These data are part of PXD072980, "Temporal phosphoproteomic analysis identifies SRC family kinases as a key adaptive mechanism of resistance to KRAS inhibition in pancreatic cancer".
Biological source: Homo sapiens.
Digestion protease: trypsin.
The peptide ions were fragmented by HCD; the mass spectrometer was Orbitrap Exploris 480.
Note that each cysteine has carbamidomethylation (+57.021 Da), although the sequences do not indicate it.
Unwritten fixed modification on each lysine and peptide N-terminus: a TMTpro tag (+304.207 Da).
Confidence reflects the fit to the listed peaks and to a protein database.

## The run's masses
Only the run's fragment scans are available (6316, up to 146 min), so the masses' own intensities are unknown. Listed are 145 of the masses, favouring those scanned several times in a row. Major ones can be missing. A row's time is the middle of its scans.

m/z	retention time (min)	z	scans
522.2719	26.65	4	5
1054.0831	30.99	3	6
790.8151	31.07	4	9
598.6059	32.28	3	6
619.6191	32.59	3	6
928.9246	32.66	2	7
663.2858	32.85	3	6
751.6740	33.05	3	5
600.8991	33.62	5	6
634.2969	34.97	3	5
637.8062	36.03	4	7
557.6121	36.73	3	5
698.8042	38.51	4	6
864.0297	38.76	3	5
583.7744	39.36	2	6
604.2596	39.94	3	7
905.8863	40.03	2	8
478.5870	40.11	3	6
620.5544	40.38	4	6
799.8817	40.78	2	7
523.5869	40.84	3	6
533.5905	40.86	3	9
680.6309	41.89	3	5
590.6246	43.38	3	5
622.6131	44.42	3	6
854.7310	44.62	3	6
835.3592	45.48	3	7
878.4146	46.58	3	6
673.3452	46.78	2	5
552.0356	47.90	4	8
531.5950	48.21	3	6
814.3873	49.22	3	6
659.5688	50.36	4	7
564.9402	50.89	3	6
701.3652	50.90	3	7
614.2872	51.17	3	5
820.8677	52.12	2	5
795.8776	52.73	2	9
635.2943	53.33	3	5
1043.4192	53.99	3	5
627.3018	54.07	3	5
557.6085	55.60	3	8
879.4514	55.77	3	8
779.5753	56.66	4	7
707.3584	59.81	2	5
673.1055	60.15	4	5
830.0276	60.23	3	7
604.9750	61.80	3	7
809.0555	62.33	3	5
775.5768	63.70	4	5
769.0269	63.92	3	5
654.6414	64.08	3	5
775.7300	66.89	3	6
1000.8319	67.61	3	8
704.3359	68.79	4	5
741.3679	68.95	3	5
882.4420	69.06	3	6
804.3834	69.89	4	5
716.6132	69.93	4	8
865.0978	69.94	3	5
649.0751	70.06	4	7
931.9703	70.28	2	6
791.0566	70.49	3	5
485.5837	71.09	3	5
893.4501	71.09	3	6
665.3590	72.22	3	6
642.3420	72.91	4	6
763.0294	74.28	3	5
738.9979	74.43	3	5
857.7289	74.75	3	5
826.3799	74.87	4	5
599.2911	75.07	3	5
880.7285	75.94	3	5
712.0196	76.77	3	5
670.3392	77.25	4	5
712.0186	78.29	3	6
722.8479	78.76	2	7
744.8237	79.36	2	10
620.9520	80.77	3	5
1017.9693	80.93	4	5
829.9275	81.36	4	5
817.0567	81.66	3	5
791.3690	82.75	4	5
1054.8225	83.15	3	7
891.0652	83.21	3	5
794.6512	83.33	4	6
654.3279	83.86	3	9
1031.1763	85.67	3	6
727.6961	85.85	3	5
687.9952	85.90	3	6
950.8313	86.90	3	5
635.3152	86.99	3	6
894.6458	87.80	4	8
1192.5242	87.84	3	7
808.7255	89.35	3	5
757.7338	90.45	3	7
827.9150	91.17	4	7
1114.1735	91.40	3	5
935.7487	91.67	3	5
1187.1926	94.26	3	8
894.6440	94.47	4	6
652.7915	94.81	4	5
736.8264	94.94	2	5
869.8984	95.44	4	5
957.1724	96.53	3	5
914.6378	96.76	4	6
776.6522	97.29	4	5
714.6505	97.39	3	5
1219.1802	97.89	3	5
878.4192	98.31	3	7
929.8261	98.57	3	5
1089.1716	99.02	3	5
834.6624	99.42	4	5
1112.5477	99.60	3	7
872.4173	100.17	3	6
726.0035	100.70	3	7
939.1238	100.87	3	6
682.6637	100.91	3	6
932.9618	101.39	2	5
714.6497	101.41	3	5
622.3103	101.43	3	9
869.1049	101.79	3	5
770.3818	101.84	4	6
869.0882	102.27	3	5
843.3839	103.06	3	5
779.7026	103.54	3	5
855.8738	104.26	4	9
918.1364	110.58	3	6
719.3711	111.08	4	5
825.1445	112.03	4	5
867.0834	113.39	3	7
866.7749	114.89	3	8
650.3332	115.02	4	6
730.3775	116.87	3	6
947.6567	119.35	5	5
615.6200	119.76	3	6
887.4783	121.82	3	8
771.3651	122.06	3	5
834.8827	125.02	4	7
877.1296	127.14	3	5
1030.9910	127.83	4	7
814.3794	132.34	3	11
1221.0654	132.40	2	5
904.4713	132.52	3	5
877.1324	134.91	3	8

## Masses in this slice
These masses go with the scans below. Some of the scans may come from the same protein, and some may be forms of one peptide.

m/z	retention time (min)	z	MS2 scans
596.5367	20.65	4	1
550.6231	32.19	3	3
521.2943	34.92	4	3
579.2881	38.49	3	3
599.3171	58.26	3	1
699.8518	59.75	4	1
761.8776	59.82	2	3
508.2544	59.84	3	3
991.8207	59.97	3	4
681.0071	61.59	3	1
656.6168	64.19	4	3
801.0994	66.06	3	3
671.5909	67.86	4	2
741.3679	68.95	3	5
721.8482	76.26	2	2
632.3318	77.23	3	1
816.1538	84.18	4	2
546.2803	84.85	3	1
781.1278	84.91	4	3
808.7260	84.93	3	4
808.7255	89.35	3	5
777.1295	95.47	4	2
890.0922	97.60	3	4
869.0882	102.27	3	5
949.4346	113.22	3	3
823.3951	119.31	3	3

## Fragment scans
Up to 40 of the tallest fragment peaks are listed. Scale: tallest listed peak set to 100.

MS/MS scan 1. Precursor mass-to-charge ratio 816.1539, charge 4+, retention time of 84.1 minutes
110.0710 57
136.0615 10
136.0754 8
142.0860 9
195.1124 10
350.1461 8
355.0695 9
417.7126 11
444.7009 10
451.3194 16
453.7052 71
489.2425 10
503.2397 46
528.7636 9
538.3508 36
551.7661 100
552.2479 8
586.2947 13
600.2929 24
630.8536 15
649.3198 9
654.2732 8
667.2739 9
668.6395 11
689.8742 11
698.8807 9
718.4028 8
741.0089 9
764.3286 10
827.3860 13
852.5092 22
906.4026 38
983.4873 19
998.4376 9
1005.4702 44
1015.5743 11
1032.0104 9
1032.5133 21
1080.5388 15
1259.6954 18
Potential peptides:
#1 RSY[Phospho]DVPPPPMEPDHPFYSNISK	confident, 99%
From: Phosphoglycerate mutase 1 (PGAM1, P18669) (or a close relative)
Annotation:
110.0710  immonium H
136.0754  immonium Y
195.1124  int(PP)
350.1461  int(PDH)
444.7009  b4-H2O(2+)
451.3194  y1
453.7052  b4(2+)
503.2397  b5(2+)
538.3508  y2
551.7661  b6(2+)
552.2479  int(PPPME)
600.2929  b7(2+)
667.2739  int(PPMEPD)
689.8742  y9-H2O(2+)
698.8807  y9(2+)
827.3860  b11(2+)
852.5092  y5
906.4026  b4
983.4873  y14(2+)
1005.4702  b5
1015.5743  y6
1032.0104  y15(2+)
1032.5133  y15(2+)+i
1080.5388  y16(2+)
1259.6954  y8

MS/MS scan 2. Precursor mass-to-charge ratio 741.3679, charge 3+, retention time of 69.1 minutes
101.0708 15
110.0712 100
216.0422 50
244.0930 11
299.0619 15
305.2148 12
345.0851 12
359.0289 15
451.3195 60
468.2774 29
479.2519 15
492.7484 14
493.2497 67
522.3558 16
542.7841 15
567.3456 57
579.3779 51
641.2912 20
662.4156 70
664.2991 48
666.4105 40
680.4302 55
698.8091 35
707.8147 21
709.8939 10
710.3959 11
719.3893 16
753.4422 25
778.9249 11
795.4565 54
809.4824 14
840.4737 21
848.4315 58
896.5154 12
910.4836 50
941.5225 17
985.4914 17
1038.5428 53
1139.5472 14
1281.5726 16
Potential peptides:
#1 YVLDDQY[Phospho]TSSSGAK	confident, 99%
From: Tyrosine-protein kinase Tec (TEC, P42680)
Annotation:
101.0708  immonium Q
216.0422  immonium Y(ph)
244.0930  int(DQ)
305.2148  tag ion
345.0851  int(Y[Phospho]T)
451.3195  y1
468.2774  b1
522.3558  y2
567.3456  b2
579.3779  y3
662.4156  b3-H2O
666.4105  y4
680.4302  b3
753.4422  y5
795.4565  b4
840.4737  y6
910.4836  b5
941.5225  y7
1038.5428  b6
1281.5726  b7

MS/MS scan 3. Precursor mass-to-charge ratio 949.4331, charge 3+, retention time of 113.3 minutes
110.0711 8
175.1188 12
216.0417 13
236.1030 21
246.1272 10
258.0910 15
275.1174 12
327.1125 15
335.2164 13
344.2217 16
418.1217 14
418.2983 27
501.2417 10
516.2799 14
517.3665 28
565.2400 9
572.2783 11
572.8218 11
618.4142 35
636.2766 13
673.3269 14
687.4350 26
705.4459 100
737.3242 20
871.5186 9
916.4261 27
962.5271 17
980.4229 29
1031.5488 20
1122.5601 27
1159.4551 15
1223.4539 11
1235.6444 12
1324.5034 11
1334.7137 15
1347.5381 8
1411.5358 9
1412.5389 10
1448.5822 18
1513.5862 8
Potential peptides:
#1 LVTSPCCIVTSTY[Phospho]GWTANM[Oxidation]ER	confident, 99%
From: Heat shock protein HSP 90-alpha (HSP90AA1, P07900)
Annotation:
175.1188  y1
216.0417  immonium Y(ph)
258.0910  int(PC)
418.1217  int(PCC)
418.2983  b1
501.2417  y4-CH4SO
517.3665  b2
565.2400  y4
572.2783  y5-CH4SO
618.4142  b3
636.2766  y5
673.3269  y6-CH4SO
687.4350  b4-H2O
705.4459  b4
737.3242  y6
916.4261  y8-CH4SO
962.5271  b6
980.4229  y8
1122.5601  b7
1159.4551  y9-CH4SO
1223.4539  y9
1235.6444  b8
1324.5034  y10
1334.7137  b9
1347.5381  y11-CH4SO
1411.5358  y11
1412.5389  y11+i
1448.5822  y12-CH4SO

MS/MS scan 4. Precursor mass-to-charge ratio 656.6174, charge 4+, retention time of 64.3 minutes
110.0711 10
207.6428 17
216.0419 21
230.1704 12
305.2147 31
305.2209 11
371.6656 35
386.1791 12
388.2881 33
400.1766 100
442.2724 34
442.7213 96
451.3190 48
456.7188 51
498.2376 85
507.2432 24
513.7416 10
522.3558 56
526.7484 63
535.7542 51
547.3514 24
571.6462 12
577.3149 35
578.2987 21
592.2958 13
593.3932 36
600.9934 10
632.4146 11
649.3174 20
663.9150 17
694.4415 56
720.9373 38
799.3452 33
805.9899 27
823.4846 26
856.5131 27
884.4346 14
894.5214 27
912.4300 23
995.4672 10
Potential peptides:
#1 HY[Phospho]GGLTGLNKAETAAK	confident, 99%
From: Phosphoglycerate mutase 1 (PGAM1, P18669) (or a close relative)
Annotation:
110.0711  immonium H
216.0419  immonium Y(ph)
305.2147  tag ion
371.6656  b3(2+)
400.1766  b4(2+)
442.2724  b1
451.3190  y1
456.7188  b5(2+)
498.2376  b6-H2O(2+)
507.2432  b6(2+)
522.3558  y2
526.7484  b7-H2O(2+)
535.7542  b7(2+)
547.3514  int(NK)
577.3149  b10(3+)
592.2958  b8(2+)
593.3932  y3
600.9934  b11(3+)
649.3174  b9(2+)
663.9150  y7(2+)
694.4415  y4
720.9373  y8(2+)
799.3452  b4
805.9899  y10(2+)
823.4846  y5
856.5131  y11(2+)
884.4346  a5
894.5214  y6
912.4300  b5
995.4672  b6-H2O

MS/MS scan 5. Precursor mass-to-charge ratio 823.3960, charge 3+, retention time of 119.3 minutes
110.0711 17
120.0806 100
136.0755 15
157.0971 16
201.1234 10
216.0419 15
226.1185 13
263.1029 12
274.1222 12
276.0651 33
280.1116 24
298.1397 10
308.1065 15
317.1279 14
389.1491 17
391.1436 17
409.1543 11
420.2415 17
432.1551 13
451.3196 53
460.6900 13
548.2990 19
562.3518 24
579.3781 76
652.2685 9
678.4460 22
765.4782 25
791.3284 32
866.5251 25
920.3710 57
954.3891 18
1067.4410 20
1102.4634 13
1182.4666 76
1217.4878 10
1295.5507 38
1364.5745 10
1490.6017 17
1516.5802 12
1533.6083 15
Potential peptides:
#1 DAGY[Phospho]EFDICFTSVQK	confident, 99%
From: Phosphoglycerate mutase 1 (PGAM1, P18669)
Annotation:
120.0806  immonium F
136.0755  immonium Y
216.0419  immonium Y(ph)
263.1029  int(FD)
274.1222  int(IC)
280.1116  int(CF-CO)
308.1065  int(CF)
389.1491  int(DIC)
391.1436  int(CFT-H2O)
409.1543  int(CFT)
420.2415  b1
451.3196  y1
548.2990  b3
562.3518  y2-NH3
579.3781  y2
678.4460  y3
765.4782  y4
791.3284  b4
866.5251  y5
920.3710  b5
1067.4410  b6
1182.4666  b7
1295.5507  b8

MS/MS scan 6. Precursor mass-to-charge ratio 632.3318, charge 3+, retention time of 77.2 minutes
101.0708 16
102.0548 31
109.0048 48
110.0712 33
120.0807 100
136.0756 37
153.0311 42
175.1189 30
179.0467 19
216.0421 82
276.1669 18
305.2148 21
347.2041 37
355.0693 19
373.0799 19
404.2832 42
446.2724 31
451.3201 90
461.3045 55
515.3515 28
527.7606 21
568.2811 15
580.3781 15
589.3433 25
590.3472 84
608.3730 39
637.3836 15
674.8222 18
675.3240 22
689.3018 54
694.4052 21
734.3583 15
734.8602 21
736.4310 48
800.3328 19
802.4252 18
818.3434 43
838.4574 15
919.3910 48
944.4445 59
Potential peptides:
#1 PLY[Phospho]EGLGSGGEK	confident, 99%
From: Actin-related protein 10 (ACTR10, Q9NZ32)
Annotation:
102.0548  immonium E
136.0756  immonium Y
216.0421  immonium Y(ph)
305.2148  tag ion
451.3201  y1
515.3515  b2
637.3836  y3
694.4052  y4
838.4574  y6
944.4445  b5

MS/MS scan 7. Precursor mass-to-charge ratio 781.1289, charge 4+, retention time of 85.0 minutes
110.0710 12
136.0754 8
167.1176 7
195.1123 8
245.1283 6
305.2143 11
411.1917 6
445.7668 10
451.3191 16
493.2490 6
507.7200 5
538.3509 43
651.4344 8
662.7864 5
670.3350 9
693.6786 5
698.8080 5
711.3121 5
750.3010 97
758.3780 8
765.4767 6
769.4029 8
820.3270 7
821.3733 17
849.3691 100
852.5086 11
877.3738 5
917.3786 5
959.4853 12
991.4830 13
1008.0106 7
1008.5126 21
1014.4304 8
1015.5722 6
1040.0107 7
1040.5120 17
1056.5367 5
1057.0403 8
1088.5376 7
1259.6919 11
Compared with scan 1, this peptide measures about 140.10 Da lighter. Recurring here: that scan's y1, y2, y5, y6 and y8.
Potential peptides:
#1 SY[Phospho]DVPPPPM[Oxidation]EPDHPFYSNISK	confident, 98%
From: Phosphoglycerate mutase 1 (PGAM1, P18669) (or a close relative)
Annotation:
110.0710  immonium H
136.0754  immonium Y
167.1176  int(PP-CO)
195.1123  int(PP)
245.1283  int(PF)
305.2143  tag ion
451.3191  y1
538.3509  y2
651.4344  y3
693.6786  y15(3+)
750.3010  b3
758.3780  y17(3+)
765.4767  y4
821.3733  a4
849.3691  b4
852.5086  y5
959.4853  y14-CH4SO(2+)
991.4830  y14(2+)
1008.0106  y15-CH4SO(2+)
1015.5722  y6
1040.0107  y15(2+)
1040.5120  y15(2+)+i
1056.5367  y16-CH4SO(2+)
1057.0403  y16-CH4SO(2+)+i
1088.5376  y16(2+)
1259.6919  y8

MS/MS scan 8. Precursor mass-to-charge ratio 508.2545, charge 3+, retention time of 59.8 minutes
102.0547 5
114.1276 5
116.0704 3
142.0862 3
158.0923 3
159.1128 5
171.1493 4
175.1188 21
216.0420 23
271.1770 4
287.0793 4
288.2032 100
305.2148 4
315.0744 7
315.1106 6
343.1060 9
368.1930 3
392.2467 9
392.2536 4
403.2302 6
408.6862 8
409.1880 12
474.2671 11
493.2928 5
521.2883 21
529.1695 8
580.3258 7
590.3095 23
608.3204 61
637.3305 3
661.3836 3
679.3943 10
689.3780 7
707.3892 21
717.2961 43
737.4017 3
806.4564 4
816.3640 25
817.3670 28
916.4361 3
Potential peptides:
#1 SESVVY[Phospho]ADIR	confident, 99%
From: Myelin protein zero-like protein 1 (MPZL1, O95297)
Annotation:
102.0547  immonium E
158.0923  y1-NH3
175.1188  y1
216.0420  immonium Y(ph)
271.1770  y2-NH3
287.0793  int(Y[Phospho]A-CO)
288.2032  y2
305.2148  tag ion
315.0744  int(Y[Phospho]A)
315.1106  int(VY[Phospho]-CO)
343.1060  int(VY[Phospho])
392.2467  b1
403.2302  y3
408.6862  y6(2+)
474.2671  y4
493.2928  a2
521.2883  b2
529.1695  int(VY[Phospho]AD)
580.3258  a3
590.3095  b3-H2O
608.3204  b3
679.3943  a4
689.3780  b4-H2O
707.3892  b4
717.2961  y5
806.4564  b5
816.3640  y6

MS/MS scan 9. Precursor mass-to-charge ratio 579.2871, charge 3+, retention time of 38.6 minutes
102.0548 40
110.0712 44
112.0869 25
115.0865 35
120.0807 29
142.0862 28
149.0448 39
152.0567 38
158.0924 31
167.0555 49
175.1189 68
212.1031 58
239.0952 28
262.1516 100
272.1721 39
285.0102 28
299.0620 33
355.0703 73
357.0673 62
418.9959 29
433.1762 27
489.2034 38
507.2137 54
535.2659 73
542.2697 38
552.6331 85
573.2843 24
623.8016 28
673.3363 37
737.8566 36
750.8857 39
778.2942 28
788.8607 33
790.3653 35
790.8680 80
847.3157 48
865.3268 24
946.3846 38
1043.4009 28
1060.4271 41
Potential peptides:
#1 HRIY[Phospho]EYVESR	confident, 98%
From: U4/U6 small nuclear ribonucleoprotein Prp31 (PRPF31, Q8WWY3)
Annotation:
102.0548  immonium E
110.0712  immonium H
112.0869  immonium R-NH3
158.0924  y1-NH3
175.1189  y1
262.1516  y2
542.2697  b5(2+)
573.2843  precursor-H2O(3+)
623.8016  b6(2+)
673.3363  b7(2+)
737.8566  b8(2+)

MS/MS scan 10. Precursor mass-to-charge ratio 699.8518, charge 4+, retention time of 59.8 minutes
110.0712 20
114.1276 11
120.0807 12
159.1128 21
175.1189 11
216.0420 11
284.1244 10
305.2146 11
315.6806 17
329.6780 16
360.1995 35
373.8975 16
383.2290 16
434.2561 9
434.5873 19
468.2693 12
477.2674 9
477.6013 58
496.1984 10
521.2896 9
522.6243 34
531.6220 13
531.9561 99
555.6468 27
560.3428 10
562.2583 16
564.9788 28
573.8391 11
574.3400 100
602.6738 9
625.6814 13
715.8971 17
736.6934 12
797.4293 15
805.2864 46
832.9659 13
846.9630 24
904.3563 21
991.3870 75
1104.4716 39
Potential peptides:
#1 ESHGKPGEYVLSVY[Phospho]SDGQR	confident, 99%
From: Tyrosine-protein kinase Fer (FER, P16591)
Annotation:
110.0712  immonium H
175.1189  y1
216.0420  immonium Y(ph)
284.1244  int(PGE)
305.2146  tag ion
329.6780  b3(2+)
360.1995  y3
383.2290  b5(3+)
434.2561  b1
434.5873  b7(3+)
477.6013  b8(3+)
496.1984  y8(2+)
521.2896  b2
531.9561  b9(3+)
562.2583  y5
564.9788  b10(3+)
574.3400  b5(2+)
602.6738  b11(3+)
715.8971  b8(2+)
797.4293  b9(2+)
805.2864  y6
846.9630  b10(2+)
904.3563  y7
991.3870  y8
1104.4716  y9

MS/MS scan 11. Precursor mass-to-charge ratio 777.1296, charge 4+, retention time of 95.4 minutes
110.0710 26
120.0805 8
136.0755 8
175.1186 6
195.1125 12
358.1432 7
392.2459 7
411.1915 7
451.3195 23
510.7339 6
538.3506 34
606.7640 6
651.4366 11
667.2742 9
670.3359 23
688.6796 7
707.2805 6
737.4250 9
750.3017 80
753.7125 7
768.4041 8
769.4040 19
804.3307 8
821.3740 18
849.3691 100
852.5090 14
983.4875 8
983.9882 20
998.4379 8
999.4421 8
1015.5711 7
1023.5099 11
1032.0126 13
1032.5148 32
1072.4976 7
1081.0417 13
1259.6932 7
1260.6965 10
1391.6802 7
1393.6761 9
Against scan 7, this peptide measures about 16.00 Da lighter. The peaks in common include that scan's b3, b4, y1, y2, y3, y5, y6 and y8. Shifted by that mass, divided by the ion's charge: scan 7's y14(2+) to 983.4875, y15(2+) to 1032.0126.
Potential peptides:
#1 SY[Phospho]DVPPPPMEPDHPFYSNISK	confident, 99%
From: Phosphoglycerate mutase 1 (PGAM1, P18669) (or a close relative)
Annotation:
110.0710  immonium H
120.0805  immonium F
136.0755  immonium Y
195.1125  int(PP)
358.1432  int(PME)
392.2459  b1
451.3195  y1
538.3506  y2
651.4366  y3
667.2742  int(PPMEPD)
707.2805  int(PMEPDH)
750.3017  b3
821.3740  a4
849.3691  b4
852.5090  y5
983.4875  y14(2+)
1015.5711  y6
1032.0126  y15(2+)
1259.6932  y8
1260.6965  y8+i

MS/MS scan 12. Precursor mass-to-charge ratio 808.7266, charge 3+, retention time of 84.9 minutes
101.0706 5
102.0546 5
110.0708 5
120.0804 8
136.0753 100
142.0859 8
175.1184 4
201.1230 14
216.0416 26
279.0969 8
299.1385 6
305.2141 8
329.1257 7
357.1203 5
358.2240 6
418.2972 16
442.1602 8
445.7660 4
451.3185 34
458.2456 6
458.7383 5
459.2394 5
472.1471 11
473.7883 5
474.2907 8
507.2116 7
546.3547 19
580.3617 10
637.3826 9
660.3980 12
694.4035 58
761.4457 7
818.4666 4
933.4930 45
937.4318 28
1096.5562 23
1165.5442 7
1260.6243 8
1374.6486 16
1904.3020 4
Potential peptides:
#1 IQNTGDYYDLY[Phospho]GGEK	confident, 99%
From: Tyrosine-protein phosphatase non-receptor type 11 (PTPN11, Q06124)
Annotation:
101.0706  immonium Q
102.0546  immonium E
136.0753  immonium Y
216.0416  immonium Y(ph)
279.0969  int(DY)
305.2141  tag ion
329.1257  int(LY[Phospho]-CO)
357.1203  int(LY[Phospho])
418.2972  b1
442.1602  int(DYY)
451.3185  y1
472.1471  int(DLY[Phospho])
546.3547  b2
580.3617  y2
637.3826  y3
660.3980  b3
694.4035  y4
761.4457  b4
818.4666  b5
933.4930  b6
937.4318  y5
1096.5562  b7
1165.5442  y7
1374.6486  b9

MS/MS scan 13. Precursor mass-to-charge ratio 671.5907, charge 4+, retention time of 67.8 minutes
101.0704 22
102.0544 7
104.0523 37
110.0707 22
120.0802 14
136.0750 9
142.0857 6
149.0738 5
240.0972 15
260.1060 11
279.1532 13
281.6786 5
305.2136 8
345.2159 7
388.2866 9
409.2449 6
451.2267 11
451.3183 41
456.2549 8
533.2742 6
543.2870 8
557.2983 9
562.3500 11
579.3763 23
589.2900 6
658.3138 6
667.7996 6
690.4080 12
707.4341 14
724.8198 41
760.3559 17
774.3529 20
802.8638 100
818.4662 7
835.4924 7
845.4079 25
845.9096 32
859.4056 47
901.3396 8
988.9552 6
Potential peptides:
#1 EDSARVY[Phospho]ENVGLMQQQK	confident, 99%
From: Tyrosine-protein phosphatase non-receptor type 11 (PTPN11, Q06124)
Annotation:
101.0704  immonium Q
102.0544  immonium E
104.0523  immonium M
136.0750  immonium Y
260.1060  int(MQ)
281.6786  y2-NH3(2+)
305.2136  tag ion
451.3183  y1
562.3500  y2-NH3
579.3763  y2
667.7996  b8(2+)
690.4080  y3-NH3
707.4341  y3
724.8198  b9(2+)
774.3529  b10(2+)
802.8638  b11(2+)
818.4662  y4-NH3
835.4924  y4
859.4056  b12(2+)
988.9552  b14(2+)

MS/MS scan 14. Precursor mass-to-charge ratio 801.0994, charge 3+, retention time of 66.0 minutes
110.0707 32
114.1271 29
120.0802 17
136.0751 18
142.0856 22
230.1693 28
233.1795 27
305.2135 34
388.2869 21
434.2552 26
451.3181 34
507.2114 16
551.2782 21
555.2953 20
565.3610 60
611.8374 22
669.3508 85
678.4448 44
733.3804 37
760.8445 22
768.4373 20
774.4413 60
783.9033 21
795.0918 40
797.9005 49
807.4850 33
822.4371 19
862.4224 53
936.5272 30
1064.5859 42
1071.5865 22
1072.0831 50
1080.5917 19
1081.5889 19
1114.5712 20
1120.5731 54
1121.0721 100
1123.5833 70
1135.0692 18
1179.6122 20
Potential peptides:
#1 EKY[Phospho]IDQEELNK	confident, 99%
From: Heat shock protein HSP 90-alpha (HSP90AA1, P07900) (or a close relative)
Annotation:
136.0751  immonium Y
305.2135  tag ion
434.2552  b1
451.3181  y1
555.2953  b3(2+)
565.3610  y2
611.8374  b4(2+)
669.3508  b5(2+)
678.4448  y3
733.3804  b6(2+)
768.4373  precursor-H3PO4(3+)
795.0918  precursor-H2O(3+)
797.9005  b7(2+)
807.4850  y4
862.4224  b8(2+)
936.5272  y5
1064.5859  y6
1081.5889  a3
1179.6122  y7

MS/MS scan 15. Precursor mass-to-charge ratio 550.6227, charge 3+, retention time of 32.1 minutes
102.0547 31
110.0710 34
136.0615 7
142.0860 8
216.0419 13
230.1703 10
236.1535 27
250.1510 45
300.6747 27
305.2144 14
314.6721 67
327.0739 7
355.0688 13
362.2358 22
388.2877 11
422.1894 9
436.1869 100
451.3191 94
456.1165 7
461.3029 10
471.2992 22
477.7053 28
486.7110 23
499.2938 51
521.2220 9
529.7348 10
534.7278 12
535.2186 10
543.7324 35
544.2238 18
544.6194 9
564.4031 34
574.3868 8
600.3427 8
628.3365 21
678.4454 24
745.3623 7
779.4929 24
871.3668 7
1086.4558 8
Potential peptides:
#1 GHEY[Phospho]TNIK	confident, 99%
From: Tyrosine-protein phosphatase non-receptor type 11 (PTPN11, Q06124)
Annotation:
102.0547  immonium E
110.0710  immonium H
216.0419  immonium Y(ph)
250.1510  b2(2+)
305.2144  tag ion
314.6721  b3(2+)
362.2358  b1
436.1869  b4(2+)
451.3191  y1
471.2992  a2
477.7053  b5-H2O(2+)
486.7110  b5(2+)
499.2938  b2
534.7278  b6-H2O(2+)
535.2186  b6-NH3(2+)
543.7324  b6(2+)
544.6194  precursor-H2O(3+)
564.4031  y2
600.3427  a3
628.3365  b3
678.4454  y3
779.4929  y4
871.3668  b4
1086.4558  b6

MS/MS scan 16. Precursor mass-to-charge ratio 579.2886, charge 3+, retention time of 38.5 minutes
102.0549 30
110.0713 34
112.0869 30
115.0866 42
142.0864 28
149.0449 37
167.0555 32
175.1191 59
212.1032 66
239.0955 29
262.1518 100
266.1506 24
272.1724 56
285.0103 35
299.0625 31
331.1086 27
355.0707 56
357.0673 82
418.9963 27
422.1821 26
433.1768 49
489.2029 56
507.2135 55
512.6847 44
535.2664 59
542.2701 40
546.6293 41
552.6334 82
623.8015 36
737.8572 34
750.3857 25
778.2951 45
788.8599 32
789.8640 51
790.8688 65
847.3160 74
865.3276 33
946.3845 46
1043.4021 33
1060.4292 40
The same precursor as scan 9 and at about the same time. Shared peaks include scan 9's b5(2+), b6(2+), b8(2+), y1 and y2.
Potential peptides:
#1 HRIY[Phospho]EYVESR	probable, 85%
From: U4/U6 small nuclear ribonucleoprotein Prp31 (PRPF31, Q8WWY3)
Annotation:
102.0549  immonium E
110.0713  immonium H
112.0869  immonium R-NH3
175.1191  y1
262.1518  y2
542.2701  b5(2+)
546.6293  precursor-H3PO4(3+)
623.8015  b6(2+)
737.8572  b8(2+)

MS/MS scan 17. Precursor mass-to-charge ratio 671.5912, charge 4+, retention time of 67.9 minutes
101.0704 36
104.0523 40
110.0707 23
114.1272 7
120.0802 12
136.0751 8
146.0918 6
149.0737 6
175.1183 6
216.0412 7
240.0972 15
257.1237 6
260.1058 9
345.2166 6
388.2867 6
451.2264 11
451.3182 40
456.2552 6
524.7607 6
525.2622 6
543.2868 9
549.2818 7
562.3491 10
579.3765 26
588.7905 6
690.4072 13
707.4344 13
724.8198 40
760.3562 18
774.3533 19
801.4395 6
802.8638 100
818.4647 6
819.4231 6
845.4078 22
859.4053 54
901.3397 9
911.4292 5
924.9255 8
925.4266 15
Same precursor as scan 13 and at about the same time. Recurring here: that scan's b9(2+), b10(2+), b11(2+), b12(2+), y1, y2 and y3.
Potential peptides:
#1 EDSARVY[Phospho]ENVGLMQQQK	confident, 99%
From: Tyrosine-protein phosphatase non-receptor type 11 (PTPN11, Q06124)
Annotation:
101.0704  immonium Q
104.0523  immonium M
136.0751  immonium Y
216.0412  immonium Y(ph)
257.1237  int(QQ)
260.1058  int(MQ)
451.3182  y1
549.2818  b2
562.3491  y2-NH3
579.3765  y2
690.4072  y3-NH3
707.4344  y3
724.8198  b9(2+)
774.3533  b10(2+)
802.8638  b11(2+)
818.4647  y4-NH3
859.4053  b12(2+)
924.9255  b13(2+)
925.4266  b13(2+)+i

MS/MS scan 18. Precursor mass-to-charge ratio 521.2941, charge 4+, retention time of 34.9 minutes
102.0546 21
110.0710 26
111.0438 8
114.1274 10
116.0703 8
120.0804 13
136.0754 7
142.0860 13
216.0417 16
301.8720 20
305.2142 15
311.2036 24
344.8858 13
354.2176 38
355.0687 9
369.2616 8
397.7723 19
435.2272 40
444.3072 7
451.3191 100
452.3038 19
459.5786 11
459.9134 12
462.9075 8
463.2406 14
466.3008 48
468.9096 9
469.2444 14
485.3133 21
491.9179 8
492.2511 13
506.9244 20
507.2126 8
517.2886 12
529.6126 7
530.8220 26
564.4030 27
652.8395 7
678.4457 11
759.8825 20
Against scan 15, the neutral mass is about 432.30 Da heavier. Recurring here: that scan's y1, y2 and y3. Shifted by that mass, divided by the ion's charge: that scan's b2(2+) to 466.3008 (b3(2+) here), b3(2+) to 530.8220 (b4(2+) here), b6(2+) to 759.8825 (b7(2+) here).
Potential peptides:
#1 KGHEY[Phospho]TNIK	probable, 95%
From: Tyrosine-protein phosphatase non-receptor type 11 (PTPN11, Q06124)
Annotation:
102.0546  immonium E
110.0710  immonium H
136.0754  immonium Y
216.0417  immonium Y(ph)
305.2142  tag ion
311.2036  b3(3+)
354.2176  b4(3+)
369.2616  b1(2+)
397.7723  b2(2+)
435.2272  b5(3+)
451.3191  y1
466.3008  b3(2+)
468.9096  b6(3+)
469.2444  b6(3+)+i
506.9244  b7(3+)
530.8220  b4(2+)
564.4030  y2
678.4457  y3
759.8825  b7(2+)

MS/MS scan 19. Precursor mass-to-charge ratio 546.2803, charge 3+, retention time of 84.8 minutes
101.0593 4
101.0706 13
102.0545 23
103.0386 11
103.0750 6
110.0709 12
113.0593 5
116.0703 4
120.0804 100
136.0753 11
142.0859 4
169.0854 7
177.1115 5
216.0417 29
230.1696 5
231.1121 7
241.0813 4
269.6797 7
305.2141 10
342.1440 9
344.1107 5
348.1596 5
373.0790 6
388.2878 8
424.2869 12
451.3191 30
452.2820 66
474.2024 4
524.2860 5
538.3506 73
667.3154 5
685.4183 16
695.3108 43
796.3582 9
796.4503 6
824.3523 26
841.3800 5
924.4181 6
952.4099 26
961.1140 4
Potential peptides:
#1 FY[Phospho]EQFSK	confident, 99%
From: Heat shock protein HSP 90-alpha (HSP90AA1, P07900)
Annotation:
101.0706  immonium Q
102.0545  immonium E
120.0804  immonium F
136.0753  immonium Y
216.0417  immonium Y(ph)
269.6797  y2(2+)
305.2141  tag ion
373.0790  int(Y[Phospho]E)
424.2869  a1
451.3191  y1
452.2820  b1
538.3506  y2
667.3154  a2
685.4183  y3
695.3108  b2
796.3582  a3
796.4503  y4-NH3
824.3523  b3
924.4181  a4
952.4099  b4

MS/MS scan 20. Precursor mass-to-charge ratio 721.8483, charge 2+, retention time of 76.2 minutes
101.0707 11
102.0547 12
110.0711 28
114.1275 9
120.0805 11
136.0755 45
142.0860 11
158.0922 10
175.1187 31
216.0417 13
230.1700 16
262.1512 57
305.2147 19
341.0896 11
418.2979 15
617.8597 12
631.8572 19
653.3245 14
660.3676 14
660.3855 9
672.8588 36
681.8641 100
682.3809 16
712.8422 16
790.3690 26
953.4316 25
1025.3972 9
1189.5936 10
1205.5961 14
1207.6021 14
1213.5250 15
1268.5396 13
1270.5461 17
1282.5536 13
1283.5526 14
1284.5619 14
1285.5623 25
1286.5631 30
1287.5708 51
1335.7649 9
Potential peptides:
#1 IY[Phospho]EYVESR	confident, 99%
From: U4/U6 small nuclear ribonucleoprotein Prp31 (PRPF31, Q8WWY3)
Annotation:
102.0547  immonium E
136.0755  immonium Y
158.0922  y1-NH3
175.1187  y1
216.0417  immonium Y(ph)
262.1512  y2
305.2147  tag ion
418.2979  b1
653.3245  y5
672.8588  precursor-H3PO4(2+)
712.8422  precursor-H2O(2+)
790.3690  b3
953.4316  b4
1025.3972  y7

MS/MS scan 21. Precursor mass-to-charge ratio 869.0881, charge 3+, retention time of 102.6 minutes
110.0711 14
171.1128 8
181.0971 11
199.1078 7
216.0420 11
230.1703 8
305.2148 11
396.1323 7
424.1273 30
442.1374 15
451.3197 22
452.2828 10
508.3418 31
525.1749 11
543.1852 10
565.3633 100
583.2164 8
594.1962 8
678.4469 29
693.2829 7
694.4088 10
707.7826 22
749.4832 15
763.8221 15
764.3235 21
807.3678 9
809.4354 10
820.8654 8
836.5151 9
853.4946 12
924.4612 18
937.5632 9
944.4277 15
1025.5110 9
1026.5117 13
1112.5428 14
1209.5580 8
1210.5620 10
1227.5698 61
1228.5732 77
Potential peptides:
#1 FLEDDTSDPTY[Phospho]TSALGGK	probable, 85%
#2 FLEDDTSDPT[Phospho]YTSALGGK	unlikely, 15%
From: Ephrin type-B receptor 2 (EPHB2, P29323)
Annotation (top candidate):
171.1128  int(LG)
181.0971  int(PT-H2O)
199.1078  int(PT)
216.0420  immonium Y(ph)
305.2148  tag ion
424.1273  int(PTY[Phospho]-H2O)
442.1374  int(PTY[Phospho])
451.3197  y1
452.2828  b1
508.3418  y2
543.1852  int(PTY[Phospho]T)
565.3633  b2
678.4469  y4
694.4088  b3
749.4832  y5
809.4354  b4
836.5151  y6
924.4612  b5
937.5632  y7
1025.5110  b6
1112.5428  b7
1209.5580  b8-H2O
1210.5620  b8-H2O+i
1227.5698  b8
1228.5732  b8+i

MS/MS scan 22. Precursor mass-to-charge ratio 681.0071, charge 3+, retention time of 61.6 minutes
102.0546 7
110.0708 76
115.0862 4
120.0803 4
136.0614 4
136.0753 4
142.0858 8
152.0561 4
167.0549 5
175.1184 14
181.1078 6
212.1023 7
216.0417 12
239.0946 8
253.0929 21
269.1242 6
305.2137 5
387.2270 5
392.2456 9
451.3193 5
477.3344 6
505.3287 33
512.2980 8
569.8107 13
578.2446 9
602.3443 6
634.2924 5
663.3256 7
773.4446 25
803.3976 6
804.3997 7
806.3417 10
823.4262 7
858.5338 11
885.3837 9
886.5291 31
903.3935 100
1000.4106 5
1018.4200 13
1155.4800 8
Potential peptides:
#1 SIPNGLHDPSSTY[Phospho]IR	confident, 99%
From: Coiled-coil domain-containing protein 85C (CCDC85C, A6NKD9)
Annotation:
110.0708  immonium H
136.0753  immonium Y
175.1184  y1
212.1023  int(PN)
216.0417  immonium Y(ph)
253.0929  int(HD)
269.1242  int(PNG)
305.2137  tag ion
392.2456  b1
477.3344  a2
505.3287  b2
512.2980  b7(2+)
569.8107  b8(2+)
578.2446  y9(2+)
634.2924  int(PNGLHD)
773.4446  b5
806.3417  y6
858.5338  a6
885.3837  y7-H2O
886.5291  b6
903.3935  y7
1000.4106  y8-H2O
1018.4200  y8
1155.4800  y9

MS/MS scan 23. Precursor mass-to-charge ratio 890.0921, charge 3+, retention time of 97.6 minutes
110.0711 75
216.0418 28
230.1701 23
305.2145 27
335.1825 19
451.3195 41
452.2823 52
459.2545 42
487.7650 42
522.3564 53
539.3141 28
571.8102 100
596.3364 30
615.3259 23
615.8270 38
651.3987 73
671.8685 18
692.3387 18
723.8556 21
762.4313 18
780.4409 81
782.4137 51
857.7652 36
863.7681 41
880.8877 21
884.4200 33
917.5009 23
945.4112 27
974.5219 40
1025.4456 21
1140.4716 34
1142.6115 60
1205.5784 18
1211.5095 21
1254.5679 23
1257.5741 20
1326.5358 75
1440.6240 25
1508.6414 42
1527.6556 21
Potential peptides:
#1 FSGWY[Phospho]DADLSPAGHEEAK	confident, 99%
From: Phosphoglycerate mutase 1 (PGAM1, P18669)
Annotation:
110.0711  immonium H
216.0418  immonium Y(ph)
305.2145  tag ion
451.3195  y1
452.2823  b1
459.2545  y5(2+)
487.7650  y6(2+)
522.3564  y2
539.3141  b2
571.8102  y8(2+)
596.3364  b3
615.3259  y9(2+)
651.3987  y3
671.8685  y10(2+)
762.4313  y4-H2O
780.4409  y4
782.4137  b4
884.4200  precursor-NH3(3+)
917.5009  y5
974.5219  y6
1025.4456  b5
1140.4716  b6
1142.6115  y8
1211.5095  b7
1326.5358  b8
1508.6414  b10-H2O

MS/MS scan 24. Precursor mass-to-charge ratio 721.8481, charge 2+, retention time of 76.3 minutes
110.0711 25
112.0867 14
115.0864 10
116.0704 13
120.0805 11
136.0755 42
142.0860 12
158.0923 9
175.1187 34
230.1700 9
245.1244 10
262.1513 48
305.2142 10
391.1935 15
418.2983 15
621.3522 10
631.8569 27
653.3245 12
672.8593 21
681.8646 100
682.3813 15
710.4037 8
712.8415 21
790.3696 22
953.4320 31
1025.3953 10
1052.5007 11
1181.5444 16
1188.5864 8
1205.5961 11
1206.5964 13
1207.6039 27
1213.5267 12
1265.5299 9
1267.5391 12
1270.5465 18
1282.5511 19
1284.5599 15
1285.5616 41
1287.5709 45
Same precursor as scan 20 and at about the same time. Shared peaks include that scan's b1, b3, b4, y1, y2, y5 and y7.
Potential peptides:
#1 IY[Phospho]EYVESR	probable, 95%
From: U4/U6 small nuclear ribonucleoprotein Prp31 (PRPF31, Q8WWY3)
Annotation:
112.0867  immonium R-NH3
136.0755  immonium Y
158.0923  y1-NH3
175.1187  y1
245.1244  y2-NH3
262.1513  y2
305.2142  tag ion
391.1935  y3
418.2983  b1
653.3245  y5
672.8593  precursor-H3PO4(2+)
712.8415  precursor-H2O(2+)
790.3696  b3
953.4320  b4
1025.3953  y7
1052.5007  b5
1181.5444  b6

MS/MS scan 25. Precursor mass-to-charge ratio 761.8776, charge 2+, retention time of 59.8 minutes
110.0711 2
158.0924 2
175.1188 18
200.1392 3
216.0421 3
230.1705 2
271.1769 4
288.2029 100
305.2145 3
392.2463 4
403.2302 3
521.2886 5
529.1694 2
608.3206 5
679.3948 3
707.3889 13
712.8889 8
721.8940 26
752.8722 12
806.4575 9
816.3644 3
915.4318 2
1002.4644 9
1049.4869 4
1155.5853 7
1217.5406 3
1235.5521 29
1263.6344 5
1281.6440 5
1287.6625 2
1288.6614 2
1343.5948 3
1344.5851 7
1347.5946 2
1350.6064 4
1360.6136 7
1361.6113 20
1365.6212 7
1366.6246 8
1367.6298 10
The same neutral mass as scan 8, at another charge and at about the same time. Recurring here: scan 8's b2, b3, b4, b5, y1, y2, y3 and y6.
Potential peptides:
#1 SESVVY[Phospho]ADIR	confident, 99%
From: Myelin protein zero-like protein 1 (MPZL1, O95297)
Annotation:
158.0924  y1-NH3
175.1188  y1
216.0421  immonium Y(ph)
271.1769  y2-NH3
288.2029  y2
305.2145  tag ion
392.2463  b1
403.2302  y3
521.2886  b2
529.1694  int(VY[Phospho]AD)
608.3206  b3
679.3948  a4
707.3889  b4
712.8889  precursor-H3PO4(2+)
752.8722  precursor-H2O(2+)
806.4575  b5
816.3644  y6
915.4318  y7
1002.4644  y8
1049.4869  b6
1217.5406  b8-H2O
1235.5521  b8

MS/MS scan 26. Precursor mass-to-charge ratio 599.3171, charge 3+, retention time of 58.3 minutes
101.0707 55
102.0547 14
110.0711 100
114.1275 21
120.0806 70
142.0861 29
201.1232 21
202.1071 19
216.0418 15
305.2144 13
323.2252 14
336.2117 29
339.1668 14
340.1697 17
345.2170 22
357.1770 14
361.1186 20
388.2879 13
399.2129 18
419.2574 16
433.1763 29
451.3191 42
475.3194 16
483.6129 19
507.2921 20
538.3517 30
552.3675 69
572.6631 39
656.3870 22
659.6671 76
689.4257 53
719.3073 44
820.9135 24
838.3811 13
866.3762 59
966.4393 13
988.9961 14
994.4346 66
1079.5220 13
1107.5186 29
Potential peptides:
#1 NY[Phospho]GFQIHTK	confident, 99%
From: TRIO and F-actin-binding protein (TRIOBP, Q9H2D6) (or a close relative)
Annotation:
101.0707  immonium Q
110.0711  immonium H
120.0806  immonium F
216.0418  immonium Y(ph)
305.2144  tag ion
336.2117  y3-H2O(2+)
345.2170  y3(2+)
419.2574  b1
451.3191  y1
552.3675  y2
689.4257  y3
719.3073  b3
838.3811  a4
866.3762  b4
966.4393  a5
994.4346  b5
1079.5220  a6
1107.5186  b6

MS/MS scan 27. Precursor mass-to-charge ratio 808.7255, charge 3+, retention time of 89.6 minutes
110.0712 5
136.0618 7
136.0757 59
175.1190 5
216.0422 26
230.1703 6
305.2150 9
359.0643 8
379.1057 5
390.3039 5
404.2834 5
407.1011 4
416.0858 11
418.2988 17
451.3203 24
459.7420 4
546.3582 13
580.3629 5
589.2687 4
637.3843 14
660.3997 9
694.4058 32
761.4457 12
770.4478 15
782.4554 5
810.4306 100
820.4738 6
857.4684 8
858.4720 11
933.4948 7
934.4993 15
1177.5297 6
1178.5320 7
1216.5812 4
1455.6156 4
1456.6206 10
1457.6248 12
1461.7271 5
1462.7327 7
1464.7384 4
The same precursor as scan 12, but 5 min later. A modification may sit on another residue here, which would move the fragments between the two sites. Shared peaks include scan 12's b2, b3, b4, b6, y1, y2, y3 and y4.
Potential peptides:
#1 IQNTGDY[Phospho]YDLYGGEK	possible, 50%
#2 IQNTGDYY[Phospho]DLYGGEK	possible, 45%
From: Tyrosine-protein phosphatase non-receptor type 11 (PTPN11, Q06124)
Annotation (top candidate):
136.0757  immonium Y
216.0422  immonium Y(ph)
305.2150  tag ion
390.3039  a1
416.0858  int(GDY[Phospho])
418.2988  b1
451.3203  y1
546.3582  b2
580.3629  y2
637.3843  y3
660.3997  b3
694.4058  y4
761.4457  b4
857.4684  y5
933.4948  b6

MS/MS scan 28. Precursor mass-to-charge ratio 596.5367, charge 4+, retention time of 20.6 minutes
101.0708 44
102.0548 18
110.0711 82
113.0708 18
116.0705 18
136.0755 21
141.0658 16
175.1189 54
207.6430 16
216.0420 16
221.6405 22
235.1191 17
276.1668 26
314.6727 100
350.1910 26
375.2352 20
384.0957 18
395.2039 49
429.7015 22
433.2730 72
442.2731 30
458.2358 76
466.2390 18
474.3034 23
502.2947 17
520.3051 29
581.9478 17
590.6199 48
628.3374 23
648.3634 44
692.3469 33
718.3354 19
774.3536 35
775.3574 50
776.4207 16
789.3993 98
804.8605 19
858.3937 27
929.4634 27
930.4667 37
Potential peptides:
#1 QSQQTLY[Phospho]HSHPPHPADR	probable, 95%
From: Kazrin (KAZN, Q674X7)
Annotation:
101.0708  immonium Q
110.0711  immonium H
136.0755  immonium Y
175.1189  y1
216.0420  immonium Y(ph)
235.1191  int(HP)
395.2039  y7(2+)
433.2730  b1
458.2358  y4
502.2947  b2-H2O
520.3051  b2
648.3634  b3
692.3469  y6
776.4207  b4
789.3993  y7

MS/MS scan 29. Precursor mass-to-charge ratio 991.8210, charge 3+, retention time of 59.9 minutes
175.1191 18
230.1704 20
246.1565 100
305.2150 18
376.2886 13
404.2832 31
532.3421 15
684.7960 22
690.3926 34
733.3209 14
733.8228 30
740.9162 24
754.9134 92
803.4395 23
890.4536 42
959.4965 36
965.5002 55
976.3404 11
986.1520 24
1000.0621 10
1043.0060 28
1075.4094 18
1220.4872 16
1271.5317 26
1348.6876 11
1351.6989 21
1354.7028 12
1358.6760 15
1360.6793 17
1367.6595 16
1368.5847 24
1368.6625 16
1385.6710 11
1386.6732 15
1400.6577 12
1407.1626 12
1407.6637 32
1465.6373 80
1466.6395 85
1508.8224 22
Potential peptides:
#1 VQENDGKEPPPVVNY[Phospho]EEDAR	confident, 99%
From: Tyrosine-protein kinase Fer (FER, P16591)
Annotation:
175.1191  y1
246.1565  y2
305.2150  tag ion
376.2886  a1
404.2832  b1
532.3421  b2
684.7960  y11(2+)
690.3926  b7(2+)
733.3209  y12(2+)
754.9134  b8(2+)
803.4395  b9(2+)
890.4536  b5
976.3404  y7
986.1520  precursor-NH3(3+)
1075.4094  y8
1271.5317  y10
1368.5847  y11
1465.6373  y12
1466.6395  y12+i
1508.8224  b8

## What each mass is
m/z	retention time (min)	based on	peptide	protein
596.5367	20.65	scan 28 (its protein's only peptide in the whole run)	QSQQTLY[Phospho]HSHPPHPADR	KAZN (rests on one peptide)
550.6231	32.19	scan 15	GHEY[Phospho]TNIK	PTPN11
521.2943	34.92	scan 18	KGHEY[Phospho]TNIK	PTPN11
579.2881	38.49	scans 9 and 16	HRIY[Phospho]EYVESR	PRPF31
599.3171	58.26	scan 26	NY[Phospho]GFQIHTK	TRIOBP (or a close relative)
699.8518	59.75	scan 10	ESHGKPGEYVLSVY[Phospho]SDGQR	FER
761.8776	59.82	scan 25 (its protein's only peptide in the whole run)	SESVVY[Phospho]ADIR	MPZL1 (rests on one peptide)
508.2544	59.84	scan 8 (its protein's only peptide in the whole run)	SESVVY[Phospho]ADIR	MPZL1 (rests on one peptide)
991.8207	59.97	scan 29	VQENDGKEPPPVVNY[Phospho]EEDAR	FER
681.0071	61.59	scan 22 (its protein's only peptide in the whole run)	SIPNGLHDPSSTY[Phospho]IR	CCDC85C (rests on one peptide)
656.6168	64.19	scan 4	HY[Phospho]GGLTGLNKAETAAK	PGAM1 (or a close relative)
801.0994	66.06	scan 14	EKY[Phospho]IDQEELNK	HSP90AA1 (or a close relative)
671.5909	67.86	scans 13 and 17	EDSARVY[Phospho]ENVGLMQQQK	PTPN11
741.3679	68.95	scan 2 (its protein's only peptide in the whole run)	YVLDDQY[Phospho]TSSSGAK	TEC (rests on one peptide)
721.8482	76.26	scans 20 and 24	IY[Phospho]EYVESR	PRPF31
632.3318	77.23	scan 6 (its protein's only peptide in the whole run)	PLY[Phospho]EGLGSGGEK	ACTR10 (rests on one peptide)
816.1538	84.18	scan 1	RSY[Phospho]DVPPPPMEPDHPFYSNISK	PGAM1 (or a close relative)
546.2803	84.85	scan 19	FY[Phospho]EQFSK	HSP90AA1
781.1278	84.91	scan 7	SY[Phospho]DVPPPPM[Oxidation]EPDHPFYSNISK	PGAM1 (or a close relative)
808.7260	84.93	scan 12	IQNTGDYYDLY[Phospho]GGEK	PTPN11
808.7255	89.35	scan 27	IQNTGDY[Phospho]YDLYGGEK (site uncertain)	PTPN11
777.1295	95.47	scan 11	SY[Phospho]DVPPPPMEPDHPFYSNISK	PGAM1 (or a close relative)
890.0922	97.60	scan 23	FSGWY[Phospho]DADLSPAGHEEAK	PGAM1
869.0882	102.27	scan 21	FLEDDTSDPTY[Phospho]TSALGGK (site uncertain)	EPHB2
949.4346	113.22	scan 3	LVTSPCCIVTSTY[Phospho]GWTANM[Oxidation]ER	HSP90AA1
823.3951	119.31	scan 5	DAGY[Phospho]EFDICFTSVQK	PGAM1

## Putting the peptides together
- Scans 1, 4, 5, 7, 11 and 23: 5 peptides of Phosphoglycerate mutase 1 (PGAM1, P18669). These scans cover residues 22-39, 47-61, 91-106 and 117-138 of its 254 residues. 3 of the peptides could also come from a close relative.
- Scans 3, 14 and 19: 3 peptides of Heat shock protein HSP 90-alpha (HSP90AA1, P07900). These scans cover residues 282-292, 437-443 and 592-612 of its 732 residues. 1 of the peptides could also come from a close relative.
- Scans 9, 16, 20 and 24: 2 peptides of U4/U6 small nuclear ribonucleoprotein Prp31 (PRPF31, Q8WWY3). These scans cover residues 202-211 of its 499 residues.
- Scans 10 and 29: 2 peptides of Tyrosine-protein kinase Fer (FER, P16591). These scans cover residues 388-407 and 484-502 of its 822 residues.
- Scans 12, 13, 15, 17, 18 and 27: 4 peptides of Tyrosine-protein phosphatase non-receptor type 11 (PTPN11, Q06124). These scans cover residues 56-70, 538-546 and 574-590 of its 593 residues.